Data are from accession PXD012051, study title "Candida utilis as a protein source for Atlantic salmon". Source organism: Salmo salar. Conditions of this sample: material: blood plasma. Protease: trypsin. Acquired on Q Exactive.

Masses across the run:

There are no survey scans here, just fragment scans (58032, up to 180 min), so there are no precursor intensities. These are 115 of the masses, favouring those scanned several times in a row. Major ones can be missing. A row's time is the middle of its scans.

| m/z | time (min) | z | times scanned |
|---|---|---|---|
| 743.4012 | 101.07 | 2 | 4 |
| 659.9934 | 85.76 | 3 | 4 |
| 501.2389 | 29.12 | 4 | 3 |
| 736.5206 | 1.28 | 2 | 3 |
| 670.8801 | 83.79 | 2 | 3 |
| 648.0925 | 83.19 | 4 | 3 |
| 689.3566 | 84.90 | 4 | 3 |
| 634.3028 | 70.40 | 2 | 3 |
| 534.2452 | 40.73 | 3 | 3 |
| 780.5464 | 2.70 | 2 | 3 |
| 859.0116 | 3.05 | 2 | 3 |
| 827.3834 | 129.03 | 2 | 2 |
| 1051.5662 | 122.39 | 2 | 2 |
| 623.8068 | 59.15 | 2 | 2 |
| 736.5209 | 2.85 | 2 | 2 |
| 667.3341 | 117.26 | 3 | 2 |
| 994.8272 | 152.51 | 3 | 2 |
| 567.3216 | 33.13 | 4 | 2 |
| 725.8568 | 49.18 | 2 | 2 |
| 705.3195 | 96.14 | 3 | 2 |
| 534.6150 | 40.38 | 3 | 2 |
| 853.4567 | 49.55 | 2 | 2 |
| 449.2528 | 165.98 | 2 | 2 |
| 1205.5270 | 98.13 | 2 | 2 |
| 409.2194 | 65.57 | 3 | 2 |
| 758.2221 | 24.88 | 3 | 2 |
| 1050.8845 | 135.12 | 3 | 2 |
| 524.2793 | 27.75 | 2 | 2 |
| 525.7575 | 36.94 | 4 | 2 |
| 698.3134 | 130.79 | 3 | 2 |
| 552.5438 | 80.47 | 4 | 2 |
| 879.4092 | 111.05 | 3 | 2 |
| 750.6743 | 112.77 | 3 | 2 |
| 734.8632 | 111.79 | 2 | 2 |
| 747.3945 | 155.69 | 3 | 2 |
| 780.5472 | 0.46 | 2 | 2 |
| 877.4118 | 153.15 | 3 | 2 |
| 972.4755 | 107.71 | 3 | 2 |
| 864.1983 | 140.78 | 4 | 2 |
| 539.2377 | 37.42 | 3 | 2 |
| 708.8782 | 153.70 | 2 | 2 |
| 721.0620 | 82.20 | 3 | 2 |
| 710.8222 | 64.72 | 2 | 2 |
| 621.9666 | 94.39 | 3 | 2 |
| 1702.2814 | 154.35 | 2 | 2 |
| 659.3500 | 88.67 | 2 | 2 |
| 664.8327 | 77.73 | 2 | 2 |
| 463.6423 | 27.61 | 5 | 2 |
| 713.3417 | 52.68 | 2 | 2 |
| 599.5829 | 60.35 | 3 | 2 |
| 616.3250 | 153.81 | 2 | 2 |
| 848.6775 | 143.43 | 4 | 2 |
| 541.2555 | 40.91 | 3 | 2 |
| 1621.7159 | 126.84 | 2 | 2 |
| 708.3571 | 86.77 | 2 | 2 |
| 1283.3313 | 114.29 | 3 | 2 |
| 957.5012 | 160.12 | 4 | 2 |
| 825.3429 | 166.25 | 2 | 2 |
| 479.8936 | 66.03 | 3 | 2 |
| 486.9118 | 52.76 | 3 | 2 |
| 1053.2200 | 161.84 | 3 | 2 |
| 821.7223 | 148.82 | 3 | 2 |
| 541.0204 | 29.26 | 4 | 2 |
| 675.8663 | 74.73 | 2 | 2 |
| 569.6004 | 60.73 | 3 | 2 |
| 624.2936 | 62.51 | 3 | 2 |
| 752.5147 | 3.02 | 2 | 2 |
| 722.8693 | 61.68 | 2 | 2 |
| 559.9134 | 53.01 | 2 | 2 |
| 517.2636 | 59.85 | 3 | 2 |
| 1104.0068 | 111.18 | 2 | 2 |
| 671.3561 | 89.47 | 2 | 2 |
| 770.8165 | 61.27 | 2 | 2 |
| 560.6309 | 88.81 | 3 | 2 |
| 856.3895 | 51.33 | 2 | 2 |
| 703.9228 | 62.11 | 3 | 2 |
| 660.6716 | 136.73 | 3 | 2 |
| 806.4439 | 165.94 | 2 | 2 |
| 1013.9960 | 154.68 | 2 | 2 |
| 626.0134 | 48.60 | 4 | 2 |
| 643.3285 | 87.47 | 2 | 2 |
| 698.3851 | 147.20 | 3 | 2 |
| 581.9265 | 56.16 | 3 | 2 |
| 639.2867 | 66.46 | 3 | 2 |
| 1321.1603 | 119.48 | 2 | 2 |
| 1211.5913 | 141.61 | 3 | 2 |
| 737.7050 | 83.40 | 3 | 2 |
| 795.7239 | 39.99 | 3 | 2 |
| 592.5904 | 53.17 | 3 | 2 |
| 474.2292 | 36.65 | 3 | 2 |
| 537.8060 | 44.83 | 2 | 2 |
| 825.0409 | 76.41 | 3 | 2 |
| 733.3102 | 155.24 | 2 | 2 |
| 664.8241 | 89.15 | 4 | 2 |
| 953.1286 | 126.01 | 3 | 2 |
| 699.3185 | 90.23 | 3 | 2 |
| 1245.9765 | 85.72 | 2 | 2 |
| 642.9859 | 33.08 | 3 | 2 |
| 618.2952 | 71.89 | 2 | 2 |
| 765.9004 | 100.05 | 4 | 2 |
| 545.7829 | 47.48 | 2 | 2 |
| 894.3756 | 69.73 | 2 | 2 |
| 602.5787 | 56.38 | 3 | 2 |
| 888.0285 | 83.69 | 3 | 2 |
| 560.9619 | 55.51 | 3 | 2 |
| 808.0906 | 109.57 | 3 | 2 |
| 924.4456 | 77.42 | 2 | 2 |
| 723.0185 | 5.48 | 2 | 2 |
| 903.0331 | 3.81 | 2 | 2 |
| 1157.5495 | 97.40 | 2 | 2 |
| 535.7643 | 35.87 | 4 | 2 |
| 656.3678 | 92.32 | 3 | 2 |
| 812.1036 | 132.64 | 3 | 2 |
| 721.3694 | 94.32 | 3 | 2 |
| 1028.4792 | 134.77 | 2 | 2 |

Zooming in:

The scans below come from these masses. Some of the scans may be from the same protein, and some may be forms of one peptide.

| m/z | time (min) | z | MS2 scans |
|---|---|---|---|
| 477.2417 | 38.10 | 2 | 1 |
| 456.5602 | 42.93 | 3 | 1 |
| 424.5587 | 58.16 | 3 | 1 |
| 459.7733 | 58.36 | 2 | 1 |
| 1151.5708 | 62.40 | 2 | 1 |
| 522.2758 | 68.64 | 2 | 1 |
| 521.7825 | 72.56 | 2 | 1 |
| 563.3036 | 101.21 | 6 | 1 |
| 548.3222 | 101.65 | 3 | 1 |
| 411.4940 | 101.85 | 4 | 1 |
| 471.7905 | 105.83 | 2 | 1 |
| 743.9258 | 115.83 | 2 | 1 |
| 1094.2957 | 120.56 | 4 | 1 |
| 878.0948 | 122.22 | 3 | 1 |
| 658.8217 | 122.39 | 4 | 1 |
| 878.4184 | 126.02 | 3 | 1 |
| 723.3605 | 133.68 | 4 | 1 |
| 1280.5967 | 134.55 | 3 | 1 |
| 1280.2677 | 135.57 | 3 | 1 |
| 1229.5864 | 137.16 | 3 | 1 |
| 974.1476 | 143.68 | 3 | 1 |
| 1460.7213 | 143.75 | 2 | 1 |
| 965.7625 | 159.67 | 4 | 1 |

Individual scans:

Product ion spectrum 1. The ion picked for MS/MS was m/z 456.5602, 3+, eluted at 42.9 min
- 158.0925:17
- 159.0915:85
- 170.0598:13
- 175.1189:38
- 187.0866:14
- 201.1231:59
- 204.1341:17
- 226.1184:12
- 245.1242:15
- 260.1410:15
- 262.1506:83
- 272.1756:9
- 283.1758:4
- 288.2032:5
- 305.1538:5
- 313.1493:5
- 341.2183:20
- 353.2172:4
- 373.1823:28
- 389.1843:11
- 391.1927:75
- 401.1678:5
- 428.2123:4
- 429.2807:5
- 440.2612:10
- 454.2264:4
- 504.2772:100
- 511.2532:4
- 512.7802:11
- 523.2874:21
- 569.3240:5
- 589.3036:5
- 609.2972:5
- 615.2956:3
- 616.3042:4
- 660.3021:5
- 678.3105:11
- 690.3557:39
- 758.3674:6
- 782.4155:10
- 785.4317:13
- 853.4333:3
Proposed peptides:
- MKESTTWLESR - very strong
Identified fragments:
* 504.2772 = y(4)
* 159.0915 = imm. W
* 262.1506 = y(2)
* 391.1927 = y(3)
* 690.3557 = y(5)
* 175.1189 = y(1)
* 373.1823 = y(3)-H2O
* 158.0925 = y(1)-NH3
* 260.1410 = b(2)
* 245.1242 = y(2)-NH3
* 678.3105 = b(6)
* 389.1843 = b(3)
* 660.3021 = b(6)-H2O

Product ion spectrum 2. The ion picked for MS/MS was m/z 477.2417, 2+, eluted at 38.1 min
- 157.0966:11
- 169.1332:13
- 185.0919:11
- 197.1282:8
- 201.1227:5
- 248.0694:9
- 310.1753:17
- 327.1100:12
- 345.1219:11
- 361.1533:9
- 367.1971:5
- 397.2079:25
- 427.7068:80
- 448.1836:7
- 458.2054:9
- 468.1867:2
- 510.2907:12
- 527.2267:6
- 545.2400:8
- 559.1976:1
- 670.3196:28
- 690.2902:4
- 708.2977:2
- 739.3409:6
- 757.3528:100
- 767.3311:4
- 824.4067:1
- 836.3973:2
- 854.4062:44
Proposed peptides:
- VPSC(cam)LSYK - very strong
Identified fragments:
* 757.3528 = y(6)
* 427.7068 = y(7) 2+
* 854.4062 = y(7)
* 670.3196 = y(5)
* 397.2079 = y(3)
* 310.1753 = y(2)
* 169.1332 = a(2)
* 510.2907 = y(4)
* 327.1100 = int(PSC(cam)-H2O)
* 345.1219 = int(PSC(cam))
* 157.0966 = int(PS-CO)
* 185.0919 = int(PS)
* 361.1533 = int(SC(cam)L)
* 248.0694 = int(SC(cam))
* 458.2054 = int(PSC(cam)L)
* 545.2400 = int(PSC(cam)LS)
* 197.1282 = b(2)
* 448.1836 = int(SC(cam)LS)
* 739.3409 = y(6)-H2O
* 201.1227 = int(LS)
* 836.3973 = y(7)-H2O
* 708.2977 = int(PSC(cam)LSY)

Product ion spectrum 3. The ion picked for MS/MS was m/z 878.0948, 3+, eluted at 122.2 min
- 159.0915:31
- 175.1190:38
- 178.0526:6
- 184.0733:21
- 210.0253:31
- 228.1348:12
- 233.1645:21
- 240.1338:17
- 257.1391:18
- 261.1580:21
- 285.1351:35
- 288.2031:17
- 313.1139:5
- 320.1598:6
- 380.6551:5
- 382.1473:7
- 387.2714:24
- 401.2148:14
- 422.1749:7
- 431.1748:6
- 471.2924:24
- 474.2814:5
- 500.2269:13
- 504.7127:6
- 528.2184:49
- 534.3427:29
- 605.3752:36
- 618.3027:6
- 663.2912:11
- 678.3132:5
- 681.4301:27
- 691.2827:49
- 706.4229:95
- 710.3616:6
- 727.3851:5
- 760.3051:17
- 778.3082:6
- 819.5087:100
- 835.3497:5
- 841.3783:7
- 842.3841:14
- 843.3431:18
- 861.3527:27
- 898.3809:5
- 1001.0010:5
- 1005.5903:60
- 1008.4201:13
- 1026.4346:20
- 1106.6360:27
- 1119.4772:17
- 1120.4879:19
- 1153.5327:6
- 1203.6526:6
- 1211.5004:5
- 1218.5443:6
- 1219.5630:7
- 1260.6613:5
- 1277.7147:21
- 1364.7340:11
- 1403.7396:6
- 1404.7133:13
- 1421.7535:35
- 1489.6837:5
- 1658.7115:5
Proposed peptides:
- HFDGAYSTFGQGSGNTWLTAFVLR - very strong
Identified fragments:
* 819.5087 = y(7)
* 706.4229 = y(6)
* 1005.5903 = y(8)
* 691.2827 = b(6)
* 528.2184 = b(5)
* 175.1190 = y(1)
* 605.3752 = y(5)
* 1421.7535 = y(13)
* 285.1351 = b(2)
* 159.0915 = imm. W
* 534.3427 = y(4)
* 1106.6360 = y(9)
* 861.3527 = b(8)-H2O
* 387.2714 = y(3)
* 1277.7147 = y(11)
* 1026.4346 = b(9)
* 257.1391 = a(2)
* 288.2031 = y(2)
* 760.3051 = b(7)-H2O
* 500.2269 = a(5)
* 1008.4201 = b(9)-H2O
* 1404.7133 = y(13)-NH3
* 663.2912 = a(6)
* 1364.7340 = y(12)
* 382.1473 = b(3)-H2O
* 778.3082 = b(7)
* 1403.7396 = y(13)-H2O
* 504.7127 = b(9)-H2O 2+
* 320.1598 = int(TAF)
* 431.1748 = b(8)-H2O 2+
* 1203.6526 = y(10)-NH3
* 380.6551 = b(7)-H2O 2+
* 898.3809 = b(17)-H2O 2+
* 1211.5004 = b(11)
* 1260.6613 = y(11)-NH3

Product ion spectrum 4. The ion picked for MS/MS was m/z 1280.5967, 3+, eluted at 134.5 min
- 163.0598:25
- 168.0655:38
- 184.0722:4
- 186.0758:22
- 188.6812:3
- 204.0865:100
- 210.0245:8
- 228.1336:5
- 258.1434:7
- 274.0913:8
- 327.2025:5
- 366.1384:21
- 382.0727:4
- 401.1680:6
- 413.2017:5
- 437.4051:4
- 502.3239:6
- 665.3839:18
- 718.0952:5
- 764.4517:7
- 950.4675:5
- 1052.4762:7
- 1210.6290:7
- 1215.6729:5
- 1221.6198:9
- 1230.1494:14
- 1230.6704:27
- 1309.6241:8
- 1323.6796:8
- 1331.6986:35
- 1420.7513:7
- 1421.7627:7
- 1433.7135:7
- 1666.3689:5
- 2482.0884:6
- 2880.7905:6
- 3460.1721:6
Proposed peptides:
- INVVHFN(HexNAc2Hex6)NTPISDMLVYLLEK picked at isotope +2 - strong
Identified fragments:
* 204.0865 = HexNAc oxonium
* 168.0655 = HexNAc-2H2O oxonium
* 1331.6986 = Y1 2+
* 186.0758 = HexNAc-H2O oxonium
* 366.1384 = HexHexNAc oxonium
* 665.3839 = y(5)
* 1230.1494 = Y0 2+
* 1210.6290 = y(10)
* 1421.7627 = y(12) 13C
* 258.1434 = y(2)-H2O
* 1420.7513 = y(12)
* 1433.7135 = b(13)-H2O
* 764.4517 = y(6)
* 502.3239 = y(4)
* 228.1336 = b(2)
* 327.2025 = b(3)
* 413.2017 = int(PISD)

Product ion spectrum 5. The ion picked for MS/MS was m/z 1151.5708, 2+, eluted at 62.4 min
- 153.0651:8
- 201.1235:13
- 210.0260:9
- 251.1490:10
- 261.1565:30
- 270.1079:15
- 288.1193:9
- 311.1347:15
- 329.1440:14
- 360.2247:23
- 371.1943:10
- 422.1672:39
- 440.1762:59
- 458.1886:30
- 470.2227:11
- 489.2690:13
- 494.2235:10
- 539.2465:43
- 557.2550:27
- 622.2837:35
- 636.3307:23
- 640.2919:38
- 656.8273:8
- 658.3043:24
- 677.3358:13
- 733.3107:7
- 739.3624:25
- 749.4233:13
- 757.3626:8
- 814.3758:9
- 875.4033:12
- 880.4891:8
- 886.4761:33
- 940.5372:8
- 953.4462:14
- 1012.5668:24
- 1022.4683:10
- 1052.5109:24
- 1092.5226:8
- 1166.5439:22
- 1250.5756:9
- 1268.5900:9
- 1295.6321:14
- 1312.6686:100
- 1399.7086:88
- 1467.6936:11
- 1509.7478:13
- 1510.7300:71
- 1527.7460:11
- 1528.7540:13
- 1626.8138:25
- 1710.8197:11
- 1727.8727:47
Proposed peptides:
- EGTSTVTVQSPSGGQHLFEVNK - very strong
Identified fragments:
* 1312.6686 = y(12)
* 1399.7086 = y(13)
* 1510.7300 = y(14)-NH3
* 1727.8727 = y(16)
* 886.4761 = y(7)
* 261.1565 = y(2)
* 458.1886 = b(5)-H2O
* 557.2550 = b(6)-H2O
* 1626.8138 = y(15)
* 658.3043 = b(7)-H2O
* 360.2247 = y(3)
* 636.3307 = y(5)
* 270.1079 = b(3)-H2O
* 1295.6321 = y(12)-NH3
* 329.1440 = int(SPSG)
* 201.1235 = int(TV)
* 489.2690 = y(4)
* 749.4233 = y(6)
* 1528.7540 = y(14) 13C
* 1509.7478 = y(14)-H2O
* 1527.7460 = y(14)
* 1710.8197 = y(16)-NH3
* 251.1490 = int(HL)
* 288.1193 = b(3)
* 757.3626 = b(8)-H2O
* 656.8273 = y(12) 2+

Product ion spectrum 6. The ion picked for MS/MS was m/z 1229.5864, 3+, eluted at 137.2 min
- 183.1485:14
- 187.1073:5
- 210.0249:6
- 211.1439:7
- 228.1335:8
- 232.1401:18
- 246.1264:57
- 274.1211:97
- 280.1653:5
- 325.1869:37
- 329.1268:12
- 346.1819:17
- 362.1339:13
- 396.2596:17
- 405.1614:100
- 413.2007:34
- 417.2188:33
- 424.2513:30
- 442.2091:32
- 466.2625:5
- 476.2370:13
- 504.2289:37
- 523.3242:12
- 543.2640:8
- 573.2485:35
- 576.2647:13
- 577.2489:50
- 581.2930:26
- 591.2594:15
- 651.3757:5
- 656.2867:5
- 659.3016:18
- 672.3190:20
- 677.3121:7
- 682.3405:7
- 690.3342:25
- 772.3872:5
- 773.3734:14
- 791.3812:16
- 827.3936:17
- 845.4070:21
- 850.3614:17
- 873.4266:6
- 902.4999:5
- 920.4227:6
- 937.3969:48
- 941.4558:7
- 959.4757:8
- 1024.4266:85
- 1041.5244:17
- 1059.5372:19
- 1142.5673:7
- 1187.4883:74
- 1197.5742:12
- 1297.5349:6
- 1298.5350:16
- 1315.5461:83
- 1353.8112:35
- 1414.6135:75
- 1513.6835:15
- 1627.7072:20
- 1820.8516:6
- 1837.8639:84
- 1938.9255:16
Proposed peptides:
- C(cam)IMVSVTPAPSLDYTLTPLNVVQYSSC(cam)LC(cam)ANGR - strong
Identified fragments:
* 405.1614 = b(3)
* 274.1211 = b(2)
* 1024.4266 = y(9)
* 1837.8639 = y(16)
* 1315.5461 = y(11)
* 1414.6135 = y(12)
* 1187.4883 = y(10)
* 246.1264 = a(2)
* 577.2489 = y(5)
* 937.3969 = y(8)
* 504.2289 = b(4)
* 325.1869 = int(PLN)
* 573.2485 = b(5)-H2O
* 413.2007 = int(PSLD)
* 417.2188 = y(4)
* 424.2513 = int(PLNV)
* 581.2930 = int(PAPSLD)
* 690.3342 = b(6)
* 672.3190 = b(6)-H2O
* 232.1401 = y(2)
* 850.3614 = y(7)
* 346.1819 = y(3)
* 791.3812 = b(7)
* 1938.9255 = y(17)
* 591.2594 = b(5)
* 1513.6835 = y(13)
* 773.3734 = b(7)-H2O
* 183.1485 = int(PL-CO)
* 476.2370 = a(4)
* 576.2647 = int(PSLDY)
* 523.3242 = int(PLNVV)
* 228.1335 = int(LN)
* 211.1439 = int(PL)
* 677.3121 = int(PSLDYT)
* 941.4558 = b(9)-H2O
* 1820.8516 = y(16)-NH3
* 1297.5349 = y(11)-H2O
* 466.2625 = int(PAPSL)
* 187.1073 = int(VS)
* 651.3757 = int(PLNVVQ)

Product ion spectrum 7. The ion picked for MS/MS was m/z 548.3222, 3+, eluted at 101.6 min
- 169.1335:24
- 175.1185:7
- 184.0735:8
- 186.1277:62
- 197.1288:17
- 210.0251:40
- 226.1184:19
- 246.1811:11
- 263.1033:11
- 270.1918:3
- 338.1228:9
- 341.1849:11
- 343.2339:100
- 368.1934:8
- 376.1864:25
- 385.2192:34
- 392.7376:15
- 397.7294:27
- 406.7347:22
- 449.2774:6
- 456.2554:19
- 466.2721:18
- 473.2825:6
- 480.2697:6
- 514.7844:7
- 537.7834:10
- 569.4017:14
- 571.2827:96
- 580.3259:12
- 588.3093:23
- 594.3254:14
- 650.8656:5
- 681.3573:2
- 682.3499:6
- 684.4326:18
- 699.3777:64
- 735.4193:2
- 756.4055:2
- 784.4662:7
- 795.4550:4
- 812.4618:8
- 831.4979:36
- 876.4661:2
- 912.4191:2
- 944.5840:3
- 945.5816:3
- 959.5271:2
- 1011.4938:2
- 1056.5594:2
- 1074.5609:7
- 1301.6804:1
Proposed peptides:
- RLDADKIFDLLPVK - very strong
Identified fragments:
* 343.2339 = y(3)
* 571.2827 = b(5)
* 699.3777 = b(6)
* 831.4979 = y(7)
* 385.2192 = b(3)
* 397.7294 = b(7)-H2O 2+
* 376.1864 = int(IFD)
* 169.1335 = int(PV-CO)
* 406.7347 = b(7) 2+
* 456.2554 = b(4)
* 684.4326 = y(6)
* 197.1288 = int(PV)
* 569.4017 = y(5)
* 594.3254 = b(10) 2+
* 341.1849 = b(6)-H2O 2+
* 246.1811 = y(2)
* 263.1033 = int(FD)
* 537.7834 = b(9) 2+
* 812.4618 = b(7)
* 368.1934 = b(3)-NH3
* 1074.5609 = b(9)
* 784.4662 = a(7)
* 480.2697 = b(8) 2+
* 682.3499 = b(6)-NH3
* 650.8656 = b(11) 2+
* 270.1918 = b(2)
* 945.5816 = y(8) 13C
* 944.5840 = y(8)
* 959.5271 = b(8)
* 735.4193 = y(13)-NH3 2+

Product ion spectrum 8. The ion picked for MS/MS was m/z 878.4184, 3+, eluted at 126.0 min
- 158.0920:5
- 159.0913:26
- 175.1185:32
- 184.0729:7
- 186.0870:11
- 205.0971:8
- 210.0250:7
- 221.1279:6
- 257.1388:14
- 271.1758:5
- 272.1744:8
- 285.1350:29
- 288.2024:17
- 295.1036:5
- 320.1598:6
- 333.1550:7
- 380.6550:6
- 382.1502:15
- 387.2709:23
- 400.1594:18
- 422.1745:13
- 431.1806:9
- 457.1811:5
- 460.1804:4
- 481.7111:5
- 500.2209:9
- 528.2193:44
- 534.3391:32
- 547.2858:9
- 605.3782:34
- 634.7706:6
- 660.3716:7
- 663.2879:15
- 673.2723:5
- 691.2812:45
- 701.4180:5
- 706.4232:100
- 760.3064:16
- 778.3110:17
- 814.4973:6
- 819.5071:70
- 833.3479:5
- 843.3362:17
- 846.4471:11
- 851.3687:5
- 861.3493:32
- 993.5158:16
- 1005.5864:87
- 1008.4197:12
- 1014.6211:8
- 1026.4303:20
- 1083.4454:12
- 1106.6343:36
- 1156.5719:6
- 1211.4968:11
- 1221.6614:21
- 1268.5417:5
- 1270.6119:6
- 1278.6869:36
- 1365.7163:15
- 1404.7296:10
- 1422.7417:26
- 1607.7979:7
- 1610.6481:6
Compared with scan 3, the neutral mass is about 0.97 Da heavier. The peaks in common include scan 3's y(2), y(3), y(4), y(5), y(6), y(7), y(8) and y(9). Moved by the same mass: scan 3's y(11) to 1278.6869, y(12) to 1365.7163, y(13) to 1422.7417.
Proposed peptides:
- HFDGAYSTFGQGSGN(deam)TWLTAFVLR - very strong
Identified fragments:
* 706.4232 = y(6)
* 1005.5864 = y(8)
* 819.5071 = y(7)
* 691.2812 = b(6)
* 528.2193 = b(5)
* 1106.6343 = y(9)
* 1278.6869 = y(11)
* 605.3782 = y(5)
* 861.3493 = b(8)-H2O
* 534.3391 = y(4)
* 175.1185 = y(1)
* 285.1350 = b(2)
* 159.0913 = imm. W
* 1422.7417 = y(13)
* 387.2709 = y(3)
* 1221.6614 = y(10)
* 1026.4303 = b(9)
* 400.1594 = b(3)
* 288.2024 = y(2)
* 778.3110 = b(7)
* 760.3064 = b(7)-H2O
* 382.1502 = b(3)-H2O
* 663.2879 = a(6)
* 1365.7163 = y(12)
* 257.1388 = a(2)
* 1083.4454 = b(10)
* 1008.4197 = b(9)-H2O
* 1211.4968 = b(11)
* 186.0870 = int(GQ)
* 1404.7296 = y(13)-H2O
* 500.2209 = a(5)
* 431.1806 = b(8)-H2O 2+
* 205.0971 = int(FG)
* 1607.7979 = y(15)
* 333.1550 = int(FGQ)
* 634.7706 = b(12) 2+
* 1610.6481 = b(16)-H2O
* 380.6550 = b(7)-H2O 2+
* 320.1598 = int(TAF)
* 457.1811 = b(4)
* 271.1758 = y(2)-NH3
* 673.2723 = b(6)-H2O
* 1268.5417 = b(12)
* 158.0920 = y(1)-NH3
* 460.1804 = int(GN(deam)TW)

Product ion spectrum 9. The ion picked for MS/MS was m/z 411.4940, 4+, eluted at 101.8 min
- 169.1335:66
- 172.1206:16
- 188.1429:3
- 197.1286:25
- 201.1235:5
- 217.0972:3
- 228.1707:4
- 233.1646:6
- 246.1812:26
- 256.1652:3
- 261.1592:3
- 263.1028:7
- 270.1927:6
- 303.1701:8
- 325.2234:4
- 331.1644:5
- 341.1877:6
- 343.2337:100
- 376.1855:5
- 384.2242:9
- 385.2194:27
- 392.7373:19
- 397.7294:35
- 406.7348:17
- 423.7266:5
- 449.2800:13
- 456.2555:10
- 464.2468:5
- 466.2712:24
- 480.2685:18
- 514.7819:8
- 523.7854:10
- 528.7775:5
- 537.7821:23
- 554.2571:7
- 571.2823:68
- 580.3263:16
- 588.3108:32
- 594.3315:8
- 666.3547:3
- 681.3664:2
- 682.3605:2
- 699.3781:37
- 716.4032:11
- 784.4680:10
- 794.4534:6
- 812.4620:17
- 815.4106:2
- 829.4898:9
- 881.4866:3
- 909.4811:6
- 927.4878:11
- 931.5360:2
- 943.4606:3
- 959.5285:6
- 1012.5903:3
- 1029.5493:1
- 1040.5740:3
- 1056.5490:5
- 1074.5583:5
Same neutral mass as scan 7, in a different charge state and at about the same time. Shared peaks include scan 7's b(7), b(7) 2+, b(8), b(8) 2+, b(9), b(9) 2+, y(2) and y(3).
Proposed peptides:
- RLDADKIFDLLPVK - very strong
Identified fragments:
* 343.2337 = y(3)
* 571.2823 = b(5)
* 169.1335 = int(PV-CO)
* 699.3781 = b(6)
* 397.7294 = b(7)-H2O 2+
* 385.2194 = b(3)
* 246.1812 = y(2)
* 197.1286 = int(PV)
* 537.7821 = b(9) 2+
* 480.2685 = b(8) 2+
* 406.7348 = b(7) 2+
* 812.4620 = b(7)
* 172.1206 = y(3) 2+
* 784.4680 = a(7)
* 456.2555 = b(4)
* 554.2571 = b(5)-NH3
* 263.1028 = int(FD)
* 233.1646 = int(IF-CO)
* 794.4534 = b(7)-H2O
* 959.5285 = b(8)
* 341.1877 = b(6)-H2O 2+
* 270.1927 = b(2)
* 376.1855 = int(IFD)
* 1056.5490 = b(9)-H2O
* 528.7775 = b(9)-H2O 2+
* 1074.5583 = b(9)
* 228.1707 = y(2)-H2O
* 325.2234 = y(3)-H2O
* 261.1592 = int(IF)
* 931.5360 = a(8)
* 681.3664 = b(6)-H2O

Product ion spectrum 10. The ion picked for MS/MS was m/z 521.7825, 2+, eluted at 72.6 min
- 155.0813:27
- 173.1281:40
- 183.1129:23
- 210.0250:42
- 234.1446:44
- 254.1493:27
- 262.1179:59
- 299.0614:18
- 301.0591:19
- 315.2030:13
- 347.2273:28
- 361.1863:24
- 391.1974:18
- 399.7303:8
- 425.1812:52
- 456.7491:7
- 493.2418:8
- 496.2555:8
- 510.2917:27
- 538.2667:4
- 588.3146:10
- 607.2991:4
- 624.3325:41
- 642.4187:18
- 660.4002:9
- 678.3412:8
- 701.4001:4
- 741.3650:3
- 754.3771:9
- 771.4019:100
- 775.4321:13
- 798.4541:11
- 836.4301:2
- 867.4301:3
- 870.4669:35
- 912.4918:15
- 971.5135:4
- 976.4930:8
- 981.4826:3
Proposed peptides:
- ATVFNYLSK - very strong
Identified fragments:
* 771.4019 = y(6)
* 262.1179 = int(FN)
* 425.1812 = int(FNY)
* 234.1446 = y(2)
* 624.3325 = y(5)
* 870.4669 = y(7)
* 347.2273 = y(3)
* 510.2917 = y(4)
* 254.1493 = b(3)-H2O
* 155.0813 = b(2)-H2O
* 361.1863 = int(VFN)
* 391.1974 = int(NYL)
* 754.3771 = y(6)-NH3
* 538.2667 = int(FNYL)
* 971.5135 = y(8)
* 607.2991 = y(5)-NH3

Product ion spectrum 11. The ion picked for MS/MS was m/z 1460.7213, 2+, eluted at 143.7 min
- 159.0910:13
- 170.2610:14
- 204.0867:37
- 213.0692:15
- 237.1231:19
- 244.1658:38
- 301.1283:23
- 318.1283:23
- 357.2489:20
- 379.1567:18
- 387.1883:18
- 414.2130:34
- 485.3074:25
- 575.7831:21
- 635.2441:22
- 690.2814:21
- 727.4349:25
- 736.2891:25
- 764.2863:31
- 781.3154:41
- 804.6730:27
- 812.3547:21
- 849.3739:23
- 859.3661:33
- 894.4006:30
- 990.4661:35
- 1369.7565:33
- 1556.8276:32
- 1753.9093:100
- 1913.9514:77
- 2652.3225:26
Proposed peptides:
- TDTYNWLLC(cam)PTGEALTEEVELQLPK - strong
Identified fragments:
* 1753.9093 = y(16)
* 1913.9514 = y(17)
* 781.3154 = b(6)
* 244.1658 = y(2)
* 414.2130 = int(NWL)
* 1369.7565 = y(12)
* 764.2863 = b(6)-NH3
* 894.4006 = b(7)
* 485.3074 = y(4)
* 727.4349 = y(6)
* 318.1283 = b(3)
* 301.1283 = int(NW)
* 357.2489 = y(3)
* 159.0910 = imm. W

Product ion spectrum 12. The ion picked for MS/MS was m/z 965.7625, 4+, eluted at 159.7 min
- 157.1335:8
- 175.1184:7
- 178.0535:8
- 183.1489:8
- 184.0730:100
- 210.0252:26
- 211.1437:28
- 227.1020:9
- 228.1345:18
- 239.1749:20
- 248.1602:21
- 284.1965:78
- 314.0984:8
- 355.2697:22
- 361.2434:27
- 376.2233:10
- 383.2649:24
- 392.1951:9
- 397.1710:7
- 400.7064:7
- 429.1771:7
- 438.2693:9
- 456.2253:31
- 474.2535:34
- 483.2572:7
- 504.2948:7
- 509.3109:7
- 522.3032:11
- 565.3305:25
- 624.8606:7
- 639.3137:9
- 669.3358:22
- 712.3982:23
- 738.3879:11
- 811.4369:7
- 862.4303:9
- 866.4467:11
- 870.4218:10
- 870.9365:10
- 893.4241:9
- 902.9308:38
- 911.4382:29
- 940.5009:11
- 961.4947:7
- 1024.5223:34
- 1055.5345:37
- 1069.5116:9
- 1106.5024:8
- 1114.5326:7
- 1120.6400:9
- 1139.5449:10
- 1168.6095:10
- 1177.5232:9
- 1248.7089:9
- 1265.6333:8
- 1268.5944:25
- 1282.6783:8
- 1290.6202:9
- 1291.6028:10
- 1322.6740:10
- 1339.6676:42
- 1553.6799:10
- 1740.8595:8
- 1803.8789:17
Proposed peptides:
- LAVVPEMAPLVQVLVYSMLPSETVIAHSM(ox)NFPTEK picked at isotope +3 - strong
Identified fragments:
* 284.1965 = b(3)
* 474.2535 = y(4)
* 383.2649 = b(4)
* 355.2697 = a(4)
* 1803.8789 = y(16)
* 870.4218 = y(23) 3+
* 376.2233 = int(LVY)
* 1290.6202 = y(11)
* 639.3137 = int(PEMAPL)
* 893.4241 = y(16)-H2O 2+
* 1248.7089 = b(12)
* 1177.5232 = y(10)
* 438.2693 = int(PLVQ)
* 1120.6400 = b(11)
* 157.1335 = a(2)
* 1106.5024 = y(9)
* 811.4369 = b(8)
* 429.1771 = int(PEMA)

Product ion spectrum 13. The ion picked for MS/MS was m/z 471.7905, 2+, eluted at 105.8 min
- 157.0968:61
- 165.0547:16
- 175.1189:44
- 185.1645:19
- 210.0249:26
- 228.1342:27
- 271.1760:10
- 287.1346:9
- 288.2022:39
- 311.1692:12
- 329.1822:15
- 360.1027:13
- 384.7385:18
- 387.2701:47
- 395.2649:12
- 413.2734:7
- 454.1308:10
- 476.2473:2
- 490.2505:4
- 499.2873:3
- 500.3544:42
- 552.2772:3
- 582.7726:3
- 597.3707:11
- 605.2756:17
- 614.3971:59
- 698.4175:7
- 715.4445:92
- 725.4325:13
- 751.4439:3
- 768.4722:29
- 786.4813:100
Proposed peptides:
- (carb)-LATNLVIR - weak
- (carb)-LATNLVLR - weak
I/L variants: identical fragment masses.
Identified fragments, taking the likeliest candidate:
* 786.4813 = y(7)
* 715.4445 = y(6)
* 157.0968 = b(1)
* 614.3971 = y(5)
* 387.2701 = y(3)
* 175.1189 = y(1)
* 500.3544 = y(4)
* 288.2022 = y(2)
* 228.1342 = b(2)
* 384.7385 = y(7)-H2O 2+
* 329.1822 = b(3)
* 311.1692 = b(3)-H2O
* 597.3707 = y(5)-NH3
* 271.1760 = y(2)-NH3
* 287.1346 = int(ATN)
* 698.4175 = y(6)-NH3

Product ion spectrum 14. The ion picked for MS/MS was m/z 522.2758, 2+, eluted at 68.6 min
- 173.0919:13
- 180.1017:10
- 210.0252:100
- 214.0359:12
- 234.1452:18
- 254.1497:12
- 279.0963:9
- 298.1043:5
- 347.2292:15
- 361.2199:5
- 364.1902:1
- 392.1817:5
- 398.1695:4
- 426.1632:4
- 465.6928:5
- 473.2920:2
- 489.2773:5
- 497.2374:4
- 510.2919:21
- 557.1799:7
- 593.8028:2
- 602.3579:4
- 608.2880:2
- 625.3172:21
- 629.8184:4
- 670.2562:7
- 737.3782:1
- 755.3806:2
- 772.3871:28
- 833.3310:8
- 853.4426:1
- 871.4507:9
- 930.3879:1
Relative to scan 10, this peptide measures about 0.99 Da heavier. Shared peaks include scan 10's y(2), y(3) and y(4). Shifted by that mass: scan 10's y(5) to 625.3172, y(6) to 772.3871, y(7) to 871.4507.
Proposed peptides:
- ATVFN(deam)YLSK - very strong
Identified fragments:
* 772.3871 = y(6)
* 625.3172 = y(5)
* 510.2919 = y(4)
* 234.1452 = y(2)
* 347.2292 = y(3)
* 173.0919 = b(2)
* 254.1497 = b(3)-H2O
* 279.0963 = int(N(deam)Y)
* 871.4507 = y(7)
* 392.1817 = int(N(deam)YL)
* 426.1632 = int(FN(deam)Y)
* 608.2880 = y(5)-NH3
* 853.4426 = y(7)-H2O

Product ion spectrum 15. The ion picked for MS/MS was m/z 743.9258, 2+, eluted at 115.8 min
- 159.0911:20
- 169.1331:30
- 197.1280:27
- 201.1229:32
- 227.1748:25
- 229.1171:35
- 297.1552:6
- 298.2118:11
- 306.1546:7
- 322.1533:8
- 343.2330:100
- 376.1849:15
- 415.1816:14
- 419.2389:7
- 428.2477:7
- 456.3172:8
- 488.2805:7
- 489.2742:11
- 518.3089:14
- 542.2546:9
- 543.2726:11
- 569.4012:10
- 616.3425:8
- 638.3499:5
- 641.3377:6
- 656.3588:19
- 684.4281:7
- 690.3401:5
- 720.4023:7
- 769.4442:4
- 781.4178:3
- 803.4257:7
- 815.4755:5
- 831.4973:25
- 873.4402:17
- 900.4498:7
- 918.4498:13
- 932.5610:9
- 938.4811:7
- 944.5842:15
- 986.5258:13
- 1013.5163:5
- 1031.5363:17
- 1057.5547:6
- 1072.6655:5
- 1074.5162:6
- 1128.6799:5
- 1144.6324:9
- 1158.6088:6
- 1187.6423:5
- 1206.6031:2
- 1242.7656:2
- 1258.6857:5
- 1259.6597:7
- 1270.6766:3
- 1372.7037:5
Relative to scan 7, this peptide measures about 156.11 Da lighter. The peaks in common include that scan's y(3), y(5), y(6), y(7) and y(8). Shifted by that mass: scan 7's b(3) to 229.1171 (b(2) here), b(5) to 415.1816 (b(4) here), b(6) to 543.2726 (b(5) here), b(7) to 656.3588 (b(6) here), b(8) to 803.4257 (b(7) here).
Proposed peptides:
- LDADKIFDLLPVK - very strong
Identified fragments:
* 343.2330 = y(3)
* 229.1171 = b(2)
* 201.1229 = a(2)
* 169.1331 = int(PV-CO)
* 197.1280 = int(PV)
* 227.1748 = int(LL)
* 831.4973 = y(7)
* 656.3588 = b(6)
* 1031.5363 = b(9)
* 944.5842 = y(8)
* 376.1849 = int(IFD)
* 415.1816 = b(4)
* 918.4498 = b(8)
* 543.2726 = b(5)
* 569.4012 = y(5)
* 1144.6324 = b(10)
* 456.3172 = y(4)
* 428.2477 = int(ADKI)
* 900.4498 = b(8)-H2O
* 803.4257 = b(7)
* 684.4281 = y(6)
* 638.3499 = b(6)-H2O
* 1072.6655 = y(9)
* 1013.5163 = b(9)-H2O

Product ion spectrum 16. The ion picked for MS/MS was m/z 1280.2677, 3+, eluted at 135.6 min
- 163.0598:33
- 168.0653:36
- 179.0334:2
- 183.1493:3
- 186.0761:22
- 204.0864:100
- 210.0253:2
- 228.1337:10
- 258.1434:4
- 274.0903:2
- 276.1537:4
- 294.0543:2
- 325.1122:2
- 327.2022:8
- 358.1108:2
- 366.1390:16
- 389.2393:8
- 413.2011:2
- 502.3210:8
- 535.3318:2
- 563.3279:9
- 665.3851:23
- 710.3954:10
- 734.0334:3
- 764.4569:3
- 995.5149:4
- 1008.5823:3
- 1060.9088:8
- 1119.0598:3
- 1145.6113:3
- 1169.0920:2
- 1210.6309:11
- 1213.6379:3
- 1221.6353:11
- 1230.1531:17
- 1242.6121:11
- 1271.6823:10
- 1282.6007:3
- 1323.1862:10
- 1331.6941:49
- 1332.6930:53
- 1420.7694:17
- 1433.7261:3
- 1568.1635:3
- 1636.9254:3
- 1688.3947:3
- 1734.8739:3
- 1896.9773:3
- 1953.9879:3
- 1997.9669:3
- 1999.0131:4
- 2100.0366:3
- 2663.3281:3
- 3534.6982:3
Proposed peptides:
- INVVHFN(HexNAc2Hex6)NTPISDMLVYLLEK picked at isotope +1 - strong
Identified fragments:
* 204.0864 = HexNAc oxonium
* 1331.6941 = Y1 2+
* 168.0653 = HexNAc-2H2O oxonium
* 665.3851 = y(5)
* 186.0761 = HexNAc-H2O oxonium
* 1230.1531 = Y0 2+
* 1420.7694 = y(12)
* 366.1390 = HexHexNAc oxonium
* 1210.6309 = y(10)
* 228.1337 = b(2)
* 710.3954 = b(6)
* 563.3279 = b(5)
* 502.3210 = y(4)
* 327.2022 = b(3)
* 389.2393 = y(3)
* 258.1434 = y(2)-H2O
* 276.1537 = y(2)
* 1433.7261 = b(13)-H2O
* 764.4569 = y(6)
* 1008.5823 = y(8)
* 1896.9773 = y(16)
* 413.2011 = int(PISD)
* 535.3318 = a(5)

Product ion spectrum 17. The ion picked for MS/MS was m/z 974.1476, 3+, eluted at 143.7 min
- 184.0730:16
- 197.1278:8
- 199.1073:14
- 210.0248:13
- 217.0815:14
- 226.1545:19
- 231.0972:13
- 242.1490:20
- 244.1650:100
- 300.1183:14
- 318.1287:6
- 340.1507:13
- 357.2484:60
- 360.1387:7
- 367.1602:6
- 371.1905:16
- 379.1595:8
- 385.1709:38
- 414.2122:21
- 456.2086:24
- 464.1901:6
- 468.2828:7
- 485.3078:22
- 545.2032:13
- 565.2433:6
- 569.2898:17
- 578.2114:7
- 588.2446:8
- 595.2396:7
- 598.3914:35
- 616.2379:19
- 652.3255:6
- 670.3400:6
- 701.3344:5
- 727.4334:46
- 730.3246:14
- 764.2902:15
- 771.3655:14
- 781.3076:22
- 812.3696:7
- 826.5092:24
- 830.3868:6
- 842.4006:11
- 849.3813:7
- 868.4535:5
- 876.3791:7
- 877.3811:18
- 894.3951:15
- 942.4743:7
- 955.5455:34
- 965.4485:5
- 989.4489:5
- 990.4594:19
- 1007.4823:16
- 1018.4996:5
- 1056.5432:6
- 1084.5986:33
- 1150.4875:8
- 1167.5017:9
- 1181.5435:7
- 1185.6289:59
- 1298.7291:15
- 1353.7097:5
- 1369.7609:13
The same neutral mass as scan 11, in a different charge state and at about the same time. Recurring here: that scan's b(3), b(6), b(7), y(2), y(3), y(4), y(6) and y(12).
Proposed peptides:
- TDTYNWLLC(cam)PTGEALTEEVELQLPK - very strong
Identified fragments:
* 244.1650 = y(2)
* 357.2484 = y(3)
* 1185.6289 = y(10)
* 727.4334 = y(6)
* 385.1709 = int(PTGE)
* 598.3914 = y(5)
* 955.5455 = y(8)
* 1084.5986 = y(9)
* 456.2086 = int(PTGEA)
* 826.5092 = y(7)
* 781.3076 = b(6)
* 485.3078 = y(4)
* 414.2122 = int(NWL)
* 242.1490 = int(LQ)
* 990.4594 = b(8)-NH3
* 226.1545 = y(2)-H2O
* 877.3811 = b(7)-NH3
* 569.2898 = int(PTGEAL)
* 371.1905 = int(ELQ)
* 1007.4823 = b(8)
* 764.2902 = b(6)-NH3
* 1298.7291 = y(11)
* 894.3951 = b(7)
* 300.1183 = b(3)-H2O
* 217.0815 = b(2)
* 199.1073 = int(PT)
* 1369.7609 = y(12)
* 231.0972 = int(TE)
* 1167.5017 = b(9)
* 1150.4875 = b(9)-NH3
* 379.1595 = int(TYN)
* 595.2396 = b(5)
* 360.1387 = int(TEE)
* 876.3791 = b(7)-H2O
* 468.2828 = y(4)-NH3
* 578.2114 = b(5)-NH3
* 318.1287 = b(3)
* 565.2433 = int(TYNW)
* 464.1901 = int(YNW)
* 868.4535 = y(16)-H2O 2+

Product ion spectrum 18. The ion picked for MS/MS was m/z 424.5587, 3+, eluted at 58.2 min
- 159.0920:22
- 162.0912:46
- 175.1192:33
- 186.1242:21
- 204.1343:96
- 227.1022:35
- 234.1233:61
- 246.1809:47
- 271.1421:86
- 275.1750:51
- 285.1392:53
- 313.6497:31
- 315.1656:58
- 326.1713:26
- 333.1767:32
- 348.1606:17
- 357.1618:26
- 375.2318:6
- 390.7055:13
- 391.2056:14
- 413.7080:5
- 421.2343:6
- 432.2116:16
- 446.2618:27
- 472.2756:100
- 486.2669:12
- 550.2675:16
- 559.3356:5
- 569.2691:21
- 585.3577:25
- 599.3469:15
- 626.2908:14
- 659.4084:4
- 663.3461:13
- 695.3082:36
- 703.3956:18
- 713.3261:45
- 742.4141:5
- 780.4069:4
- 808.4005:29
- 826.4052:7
Proposed peptides:
- (+26)-IYEHGSIIEGK - strong
Identified fragments:
* 204.1343 = y(2)
* 315.1656 = y(3)-H2O
* 285.1392 = b(4) 2+
* 275.1750 = a(2)
* 713.3261 = b(6)
* 695.3082 = b(6)-H2O
* 333.1767 = y(3)
* 313.6497 = b(5) 2+
* 808.4005 = b(7)-H2O
* 446.2618 = y(4)
* 357.1618 = b(6) 2+
* 186.1242 = y(2)-H2O
* 569.2691 = b(4)
* 703.3956 = y(7)
* 348.1606 = b(6)-H2O 2+
* 432.2116 = b(3)
* 626.2908 = b(5)
* 826.4052 = b(7)
* 413.7080 = b(7) 2+
* 559.3356 = y(5)

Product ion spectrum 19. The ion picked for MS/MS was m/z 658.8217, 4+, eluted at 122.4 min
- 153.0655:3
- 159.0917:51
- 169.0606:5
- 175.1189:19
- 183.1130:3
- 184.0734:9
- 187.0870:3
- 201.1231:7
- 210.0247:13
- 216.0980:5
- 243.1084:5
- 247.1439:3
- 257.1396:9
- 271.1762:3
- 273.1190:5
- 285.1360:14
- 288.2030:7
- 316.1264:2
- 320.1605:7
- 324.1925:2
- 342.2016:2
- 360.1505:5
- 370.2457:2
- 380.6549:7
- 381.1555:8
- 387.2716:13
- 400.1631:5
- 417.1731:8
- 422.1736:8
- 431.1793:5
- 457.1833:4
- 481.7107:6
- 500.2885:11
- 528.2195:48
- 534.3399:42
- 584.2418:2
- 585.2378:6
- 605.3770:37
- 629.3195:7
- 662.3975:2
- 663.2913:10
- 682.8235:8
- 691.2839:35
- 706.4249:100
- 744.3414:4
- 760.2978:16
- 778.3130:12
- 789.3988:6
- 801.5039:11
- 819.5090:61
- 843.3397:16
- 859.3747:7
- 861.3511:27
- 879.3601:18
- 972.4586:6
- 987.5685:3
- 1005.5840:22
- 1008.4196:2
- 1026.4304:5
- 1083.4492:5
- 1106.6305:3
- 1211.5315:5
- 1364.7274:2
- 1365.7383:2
The same neutral mass as scan 3, at another charge and at about the same time. Shared peaks include scan 3's y(3), y(4), y(5), y(6), y(7), y(8), y(9) and y(12).
Proposed peptides:
- HFDGAYSTFGQGSGNTWLTAFVLR - very strong
Identified fragments:
* 706.4249 = y(6)
* 819.5090 = y(7)
* 159.0917 = imm. W
* 528.2195 = b(5)
* 534.3399 = y(4)
* 605.3770 = y(5)
* 691.2839 = b(6)
* 861.3511 = b(8)-H2O
* 1005.5840 = y(8)
* 175.1189 = y(1)
* 879.3601 = b(8)
* 760.2978 = b(7)-H2O
* 285.1360 = b(2)
* 387.2716 = y(3)
* 778.3130 = b(7)
* 801.5039 = y(7)-H2O
* 663.2913 = a(6)
* 257.1396 = a(2)
* 288.2030 = y(2)
* 380.6549 = b(7)-H2O 2+
* 320.1605 = int(TAF)
* 431.1793 = b(8)-H2O 2+
* 1083.4492 = b(10)
* 216.0980 = int(NT)
* 400.1631 = b(3)
* 273.1190 = int(QGS)
* 1026.4304 = b(9)
* 360.1505 = int(SGNT)
* 243.1084 = int(GQG)
* 457.1833 = b(4)
* 247.1439 = int(FV)
* 271.1762 = y(2)-NH3
* 1106.6305 = y(9)
* 987.5685 = y(8)-H2O
* 316.1264 = int(GSGN)
* 1008.4196 = b(9)-H2O
* 370.2457 = y(3)-NH3
* 1365.7383 = y(12) 13C
* 1364.7274 = y(12)

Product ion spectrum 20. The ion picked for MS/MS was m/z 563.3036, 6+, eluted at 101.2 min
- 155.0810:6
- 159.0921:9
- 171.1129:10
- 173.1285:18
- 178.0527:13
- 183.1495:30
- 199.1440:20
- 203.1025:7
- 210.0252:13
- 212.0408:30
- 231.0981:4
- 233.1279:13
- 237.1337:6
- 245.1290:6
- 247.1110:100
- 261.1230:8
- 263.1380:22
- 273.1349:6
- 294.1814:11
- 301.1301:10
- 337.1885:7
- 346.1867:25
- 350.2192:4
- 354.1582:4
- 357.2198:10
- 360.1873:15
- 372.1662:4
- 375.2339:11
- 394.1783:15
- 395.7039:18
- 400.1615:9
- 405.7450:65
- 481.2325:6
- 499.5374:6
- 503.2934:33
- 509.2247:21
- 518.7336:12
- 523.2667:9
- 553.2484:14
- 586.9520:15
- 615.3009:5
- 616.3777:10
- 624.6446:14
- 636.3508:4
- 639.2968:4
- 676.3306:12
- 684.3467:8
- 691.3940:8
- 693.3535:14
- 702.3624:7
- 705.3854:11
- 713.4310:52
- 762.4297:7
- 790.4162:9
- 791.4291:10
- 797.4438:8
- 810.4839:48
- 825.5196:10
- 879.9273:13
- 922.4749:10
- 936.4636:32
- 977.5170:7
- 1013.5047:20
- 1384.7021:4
Proposed peptides:
- HYAHPIAMDSLLTGHGGLPGISGAPLPPIQTVR picked at isotope +1 - strong
Identified fragments:
* 405.7450 = y(7) 2+
* 713.4310 = y(6)
* 810.4839 = y(7)
* 503.2934 = y(4)
* 936.4636 = b(18) 2+
* 509.2247 = b(4)
* 1013.5047 = b(20) 2+
* 395.7039 = b(7) 2+
* 586.9520 = b(17) 3+
* 360.1873 = b(6) 2+
* 553.2484 = b(10)-H2O 2+
* 624.6446 = b(18) 3+
* 879.9273 = b(17) 2+
* 518.7336 = b(9) 2+
* 375.2339 = y(3)
* 616.3777 = y(5)
* 301.1301 = b(2)
* 171.1129 = int(GL)
* 357.2198 = y(6) 2+
* 481.2325 = a(4)
* 273.1349 = a(2)
* 155.0810 = int(PG)
* 372.1662 = b(3)
* 354.1582 = b(3)-H2O

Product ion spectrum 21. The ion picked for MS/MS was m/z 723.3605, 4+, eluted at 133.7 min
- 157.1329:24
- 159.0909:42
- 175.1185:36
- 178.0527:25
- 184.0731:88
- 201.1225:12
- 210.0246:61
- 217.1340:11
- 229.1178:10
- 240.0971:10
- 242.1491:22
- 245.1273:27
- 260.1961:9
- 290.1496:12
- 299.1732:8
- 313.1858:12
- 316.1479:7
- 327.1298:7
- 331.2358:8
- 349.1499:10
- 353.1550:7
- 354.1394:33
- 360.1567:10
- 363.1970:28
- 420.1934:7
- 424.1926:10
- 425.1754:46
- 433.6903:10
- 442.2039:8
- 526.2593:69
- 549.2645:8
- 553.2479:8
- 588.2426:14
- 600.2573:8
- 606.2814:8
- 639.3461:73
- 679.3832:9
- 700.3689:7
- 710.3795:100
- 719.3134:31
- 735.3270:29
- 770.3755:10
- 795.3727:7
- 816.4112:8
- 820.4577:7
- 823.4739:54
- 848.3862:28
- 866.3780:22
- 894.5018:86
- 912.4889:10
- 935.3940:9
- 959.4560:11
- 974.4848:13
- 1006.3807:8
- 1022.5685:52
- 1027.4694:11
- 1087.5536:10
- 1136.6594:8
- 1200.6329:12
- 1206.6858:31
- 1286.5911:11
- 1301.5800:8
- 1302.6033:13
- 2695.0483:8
Proposed peptides:
- QQNAYGGFSSTQ(deam)DTVVALQALALYSTR - weak
- QQNAYGGFSSTQDTVVALQALALYSTR picked at isotope +1 - very weak
A deamidated peptide is hard to tell from a heavier isotope of the unmodified one.
Identified fragments, taking the likeliest candidate:
* 710.3795 = y(6)
* 894.5018 = y(8)
* 639.3461 = y(5)
* 526.2593 = y(4)
* 823.4739 = y(7)
* 1022.5685 = y(9)
* 425.1754 = b(4)-NH3
* 175.1185 = y(1)
* 354.1394 = b(3)-NH3
* 719.3134 = b(7)
* 1206.6858 = y(11)
* 363.1970 = y(3)
* 866.3780 = b(8)
* 242.1491 = int(LQ)
* 588.2426 = b(5)-NH3
* 313.1858 = int(ALQ)
* 201.1225 = int(TV)
* 240.0971 = b(2)-NH3
* 349.1499 = int(NAY)
* 424.1926 = b(4)-H2O
* 935.3940 = b(9)-H2O
* 442.2039 = b(4)
* 353.1550 = b(3)-H2O
* 316.1479 = int(DTV)

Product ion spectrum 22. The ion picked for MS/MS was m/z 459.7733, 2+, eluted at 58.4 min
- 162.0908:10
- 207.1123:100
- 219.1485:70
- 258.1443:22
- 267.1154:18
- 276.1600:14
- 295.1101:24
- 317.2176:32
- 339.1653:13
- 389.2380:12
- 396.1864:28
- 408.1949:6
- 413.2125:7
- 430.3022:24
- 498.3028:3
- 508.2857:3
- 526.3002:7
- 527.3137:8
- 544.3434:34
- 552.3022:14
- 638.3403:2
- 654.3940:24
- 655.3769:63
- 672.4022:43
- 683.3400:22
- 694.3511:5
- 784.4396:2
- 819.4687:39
Proposed peptides:
- VFQNLGLK - very strong
Identified fragments:
* 219.1485 = a(2)
* 655.3769 = y(6)-NH3
* 672.4022 = y(6)
* 819.4687 = y(7)
* 544.3434 = y(5)
* 317.2176 = y(3)
* 430.3022 = y(4)
* 527.3137 = y(5)-NH3
* 413.2125 = int(QNLG)

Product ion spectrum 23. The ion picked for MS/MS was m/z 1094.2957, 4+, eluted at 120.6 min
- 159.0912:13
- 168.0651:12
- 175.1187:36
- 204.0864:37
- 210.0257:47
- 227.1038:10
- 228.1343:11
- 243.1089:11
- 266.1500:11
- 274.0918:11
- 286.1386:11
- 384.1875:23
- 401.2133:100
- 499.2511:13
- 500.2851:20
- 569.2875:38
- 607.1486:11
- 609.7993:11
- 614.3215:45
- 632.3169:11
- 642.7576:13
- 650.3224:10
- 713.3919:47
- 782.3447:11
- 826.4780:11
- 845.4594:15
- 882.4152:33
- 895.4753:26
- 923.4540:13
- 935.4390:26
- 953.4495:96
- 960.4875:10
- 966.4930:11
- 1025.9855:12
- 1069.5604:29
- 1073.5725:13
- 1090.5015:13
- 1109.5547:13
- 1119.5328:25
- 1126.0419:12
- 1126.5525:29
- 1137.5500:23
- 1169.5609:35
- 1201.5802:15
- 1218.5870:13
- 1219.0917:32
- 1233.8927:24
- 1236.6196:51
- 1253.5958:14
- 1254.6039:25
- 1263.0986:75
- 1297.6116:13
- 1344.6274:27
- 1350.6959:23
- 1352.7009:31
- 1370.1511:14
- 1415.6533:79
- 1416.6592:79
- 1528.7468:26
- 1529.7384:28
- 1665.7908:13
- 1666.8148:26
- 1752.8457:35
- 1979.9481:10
Proposed peptides:
- KTFSWTMAPSVLGDLNVSVSAEAVQSHIAC(cam)DNEIVNVPER picked at isotope +3 - strong
- KTFSWTMAPSVLGDLN(deam)VSVSAEAVQSHIAC(cam)DNEIVNVPER picked at isotope +2 - very weak
A deamidated peptide is hard to tell from a heavier isotope of the unmodified one.
Identified fragments, taking the likeliest candidate:
* 401.2133 = y(3)
* 953.4495 = b(8)
* 1416.6592 = y(12) 13C
* 1415.6533 = y(12)
* 1236.6196 = b(11)
* 713.3919 = y(6)
* 614.3215 = y(5)
* 569.2875 = int(PSVLGD)
* 175.1187 = y(1)
* 1169.5609 = y(21) 2+
* 1752.8457 = y(15)
* 882.4152 = b(7)
* 1219.0917 = y(22) 2+
* 1069.5604 = y(9)
* 1126.5525 = y(20) 2+ 13C
* 1529.7384 = y(13) 13C
* 1344.6274 = y(11)
* 1528.7468 = y(13)
* 935.4390 = b(8)-H2O
* 1119.5328 = b(10)-H2O
* 384.1875 = y(3)-NH3
* 1137.5500 = b(10)
* 500.2851 = y(4)
* 1253.5958 = y(23)-H2O 2+
* 1218.5870 = b(11)-H2O
* 1665.7908 = y(14)
* 159.0912 = imm. W
* 1126.0419 = y(20) 2+
* 1025.9855 = y(18) 2+
* 826.4780 = y(7)
* 286.1386 = int(LGD)
* 228.1343 = int(LN)
* 609.7993 = b(11)-H2O 2+
* 632.3169 = b(5)-H2O
* 227.1038 = int(PE)
* 1979.9481 = y(17)
* 650.3224 = b(5)

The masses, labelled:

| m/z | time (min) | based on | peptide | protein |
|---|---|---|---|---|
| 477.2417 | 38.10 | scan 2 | VPSC(cam)LSYK | Alpha-2-macroglobulin isoform X2 (A0ABM3FAW6) |
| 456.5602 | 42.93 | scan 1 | MKESTTWLESR | Alpha-2-macroglobulin isoform X2 (A0ABM3FAW6) |
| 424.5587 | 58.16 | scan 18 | (+26)-IYEHGSIIEGK | Alpha-2-macroglobulin isoform X2 (A0ABM3FAW6) |
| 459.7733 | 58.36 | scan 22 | VFQNLGLK | Alpha-2-macroglobulin isoform X2 (A0ABM3FAW6) |
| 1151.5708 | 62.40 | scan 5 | EGTSTVTVQSPSGGQHLFEVNK | Alpha-2-macroglobulin isoform X2 (A0ABM3FAW6) |
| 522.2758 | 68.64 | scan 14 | ATVFN(deam)YLSK | Alpha-2-macroglobulin isoform X2 (A0ABM3FAW6) |
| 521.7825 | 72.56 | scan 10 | ATVFNYLSK | Alpha-2-macroglobulin isoform X2 (A0ABM3FAW6) |
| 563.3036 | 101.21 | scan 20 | HYAHPIAMDSLLTGHGGLPGISGAPLPPIQTVR picked at isotope +1 | Alpha-2-macroglobulin isoform X2 (A0ABM3FAW6) |
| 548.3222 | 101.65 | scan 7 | RLDADKIFDLLPVK | Alpha-2-macroglobulin isoform X2 (A0ABM3FAW6) |
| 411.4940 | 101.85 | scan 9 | RLDADKIFDLLPVK | Alpha-2-macroglobulin isoform X2 (A0ABM3FAW6) |
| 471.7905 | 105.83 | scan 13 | (carb)-LATNLVIR (I or L uncertain) | Alpha-2-macroglobulin isoform X2 (A0ABM3FAW6) |
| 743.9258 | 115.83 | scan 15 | LDADKIFDLLPVK | Alpha-2-macroglobulin isoform X2 (A0ABM3FAW6) |
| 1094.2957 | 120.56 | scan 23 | KTFSWTMAPSVLGDLNVSVSAEAVQSHIAC(cam)DNEIVNVPER picked at isotope +3 | Alpha-2-macroglobulin isoform X2 (A0ABM3FAW6) |
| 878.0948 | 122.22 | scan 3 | HFDGAYSTFGQGSGNTWLTAFVLR | Alpha-2-macroglobulin isoform X2 (A0ABM3FAW6) |
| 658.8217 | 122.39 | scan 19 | HFDGAYSTFGQGSGNTWLTAFVLR | Alpha-2-macroglobulin isoform X2 (A0ABM3FAW6) |
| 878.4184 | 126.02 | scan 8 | HFDGAYSTFGQGSGN(deam)TWLTAFVLR | Alpha-2-macroglobulin isoform X2 (A0ABM3FAW6) |
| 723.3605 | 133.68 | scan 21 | QQNAYGGFSSTQ(deam)DTVVALQALALYSTR (uncertain) | Alpha-2-macroglobulin isoform X2 (A0ABM3FAW6) |
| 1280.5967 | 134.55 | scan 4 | INVVHFN(HexNAc2Hex6)NTPISDMLVYLLEK picked at isotope +2 | Alpha-2-macroglobulin isoform X2 (A0ABM3FAW6) |
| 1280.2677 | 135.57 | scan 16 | INVVHFN(HexNAc2Hex6)NTPISDMLVYLLEK picked at isotope +1 | Alpha-2-macroglobulin isoform X2 (A0ABM3FAW6) |
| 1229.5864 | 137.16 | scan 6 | C(cam)IMVSVTPAPSLDYTLTPLNVVQYSSC(cam)LC(cam)ANGR | Alpha-2-macroglobulin isoform X2 (A0ABM3FAW6) |
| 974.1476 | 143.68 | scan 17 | TDTYNWLLC(cam)PTGEALTEEVELQLPK | Alpha-2-macroglobulin isoform X2 (A0ABM3FAW6) |
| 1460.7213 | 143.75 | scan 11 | TDTYNWLLC(cam)PTGEALTEEVELQLPK | Alpha-2-macroglobulin isoform X2 (A0ABM3FAW6) |
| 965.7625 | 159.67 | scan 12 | LAVVPEMAPLVQVLVYSMLPSETVIAHSM(ox)NFPTEK picked at isotope +3 | Alpha-2-macroglobulin isoform X2 (A0ABM3FAW6) |

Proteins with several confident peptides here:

- Scans 1, 2, 3, 4, 5, 6, 7, 8, 9, 10, 11, 12, 13, 14, 15, 16, 17, 18, 19, 20, 21, 22 and 23: 17 peptides of Alpha-2-macroglobulin isoform X2 (LOC106612536, A0ABM3FAW6). These scans cover residues 367-398, 544-578, 628-641, 682-705, 718-750, 829-910, 930-954, 1037-1060, 1076-1086, 1237-1263 and 1268-1289 of its 1463 residues.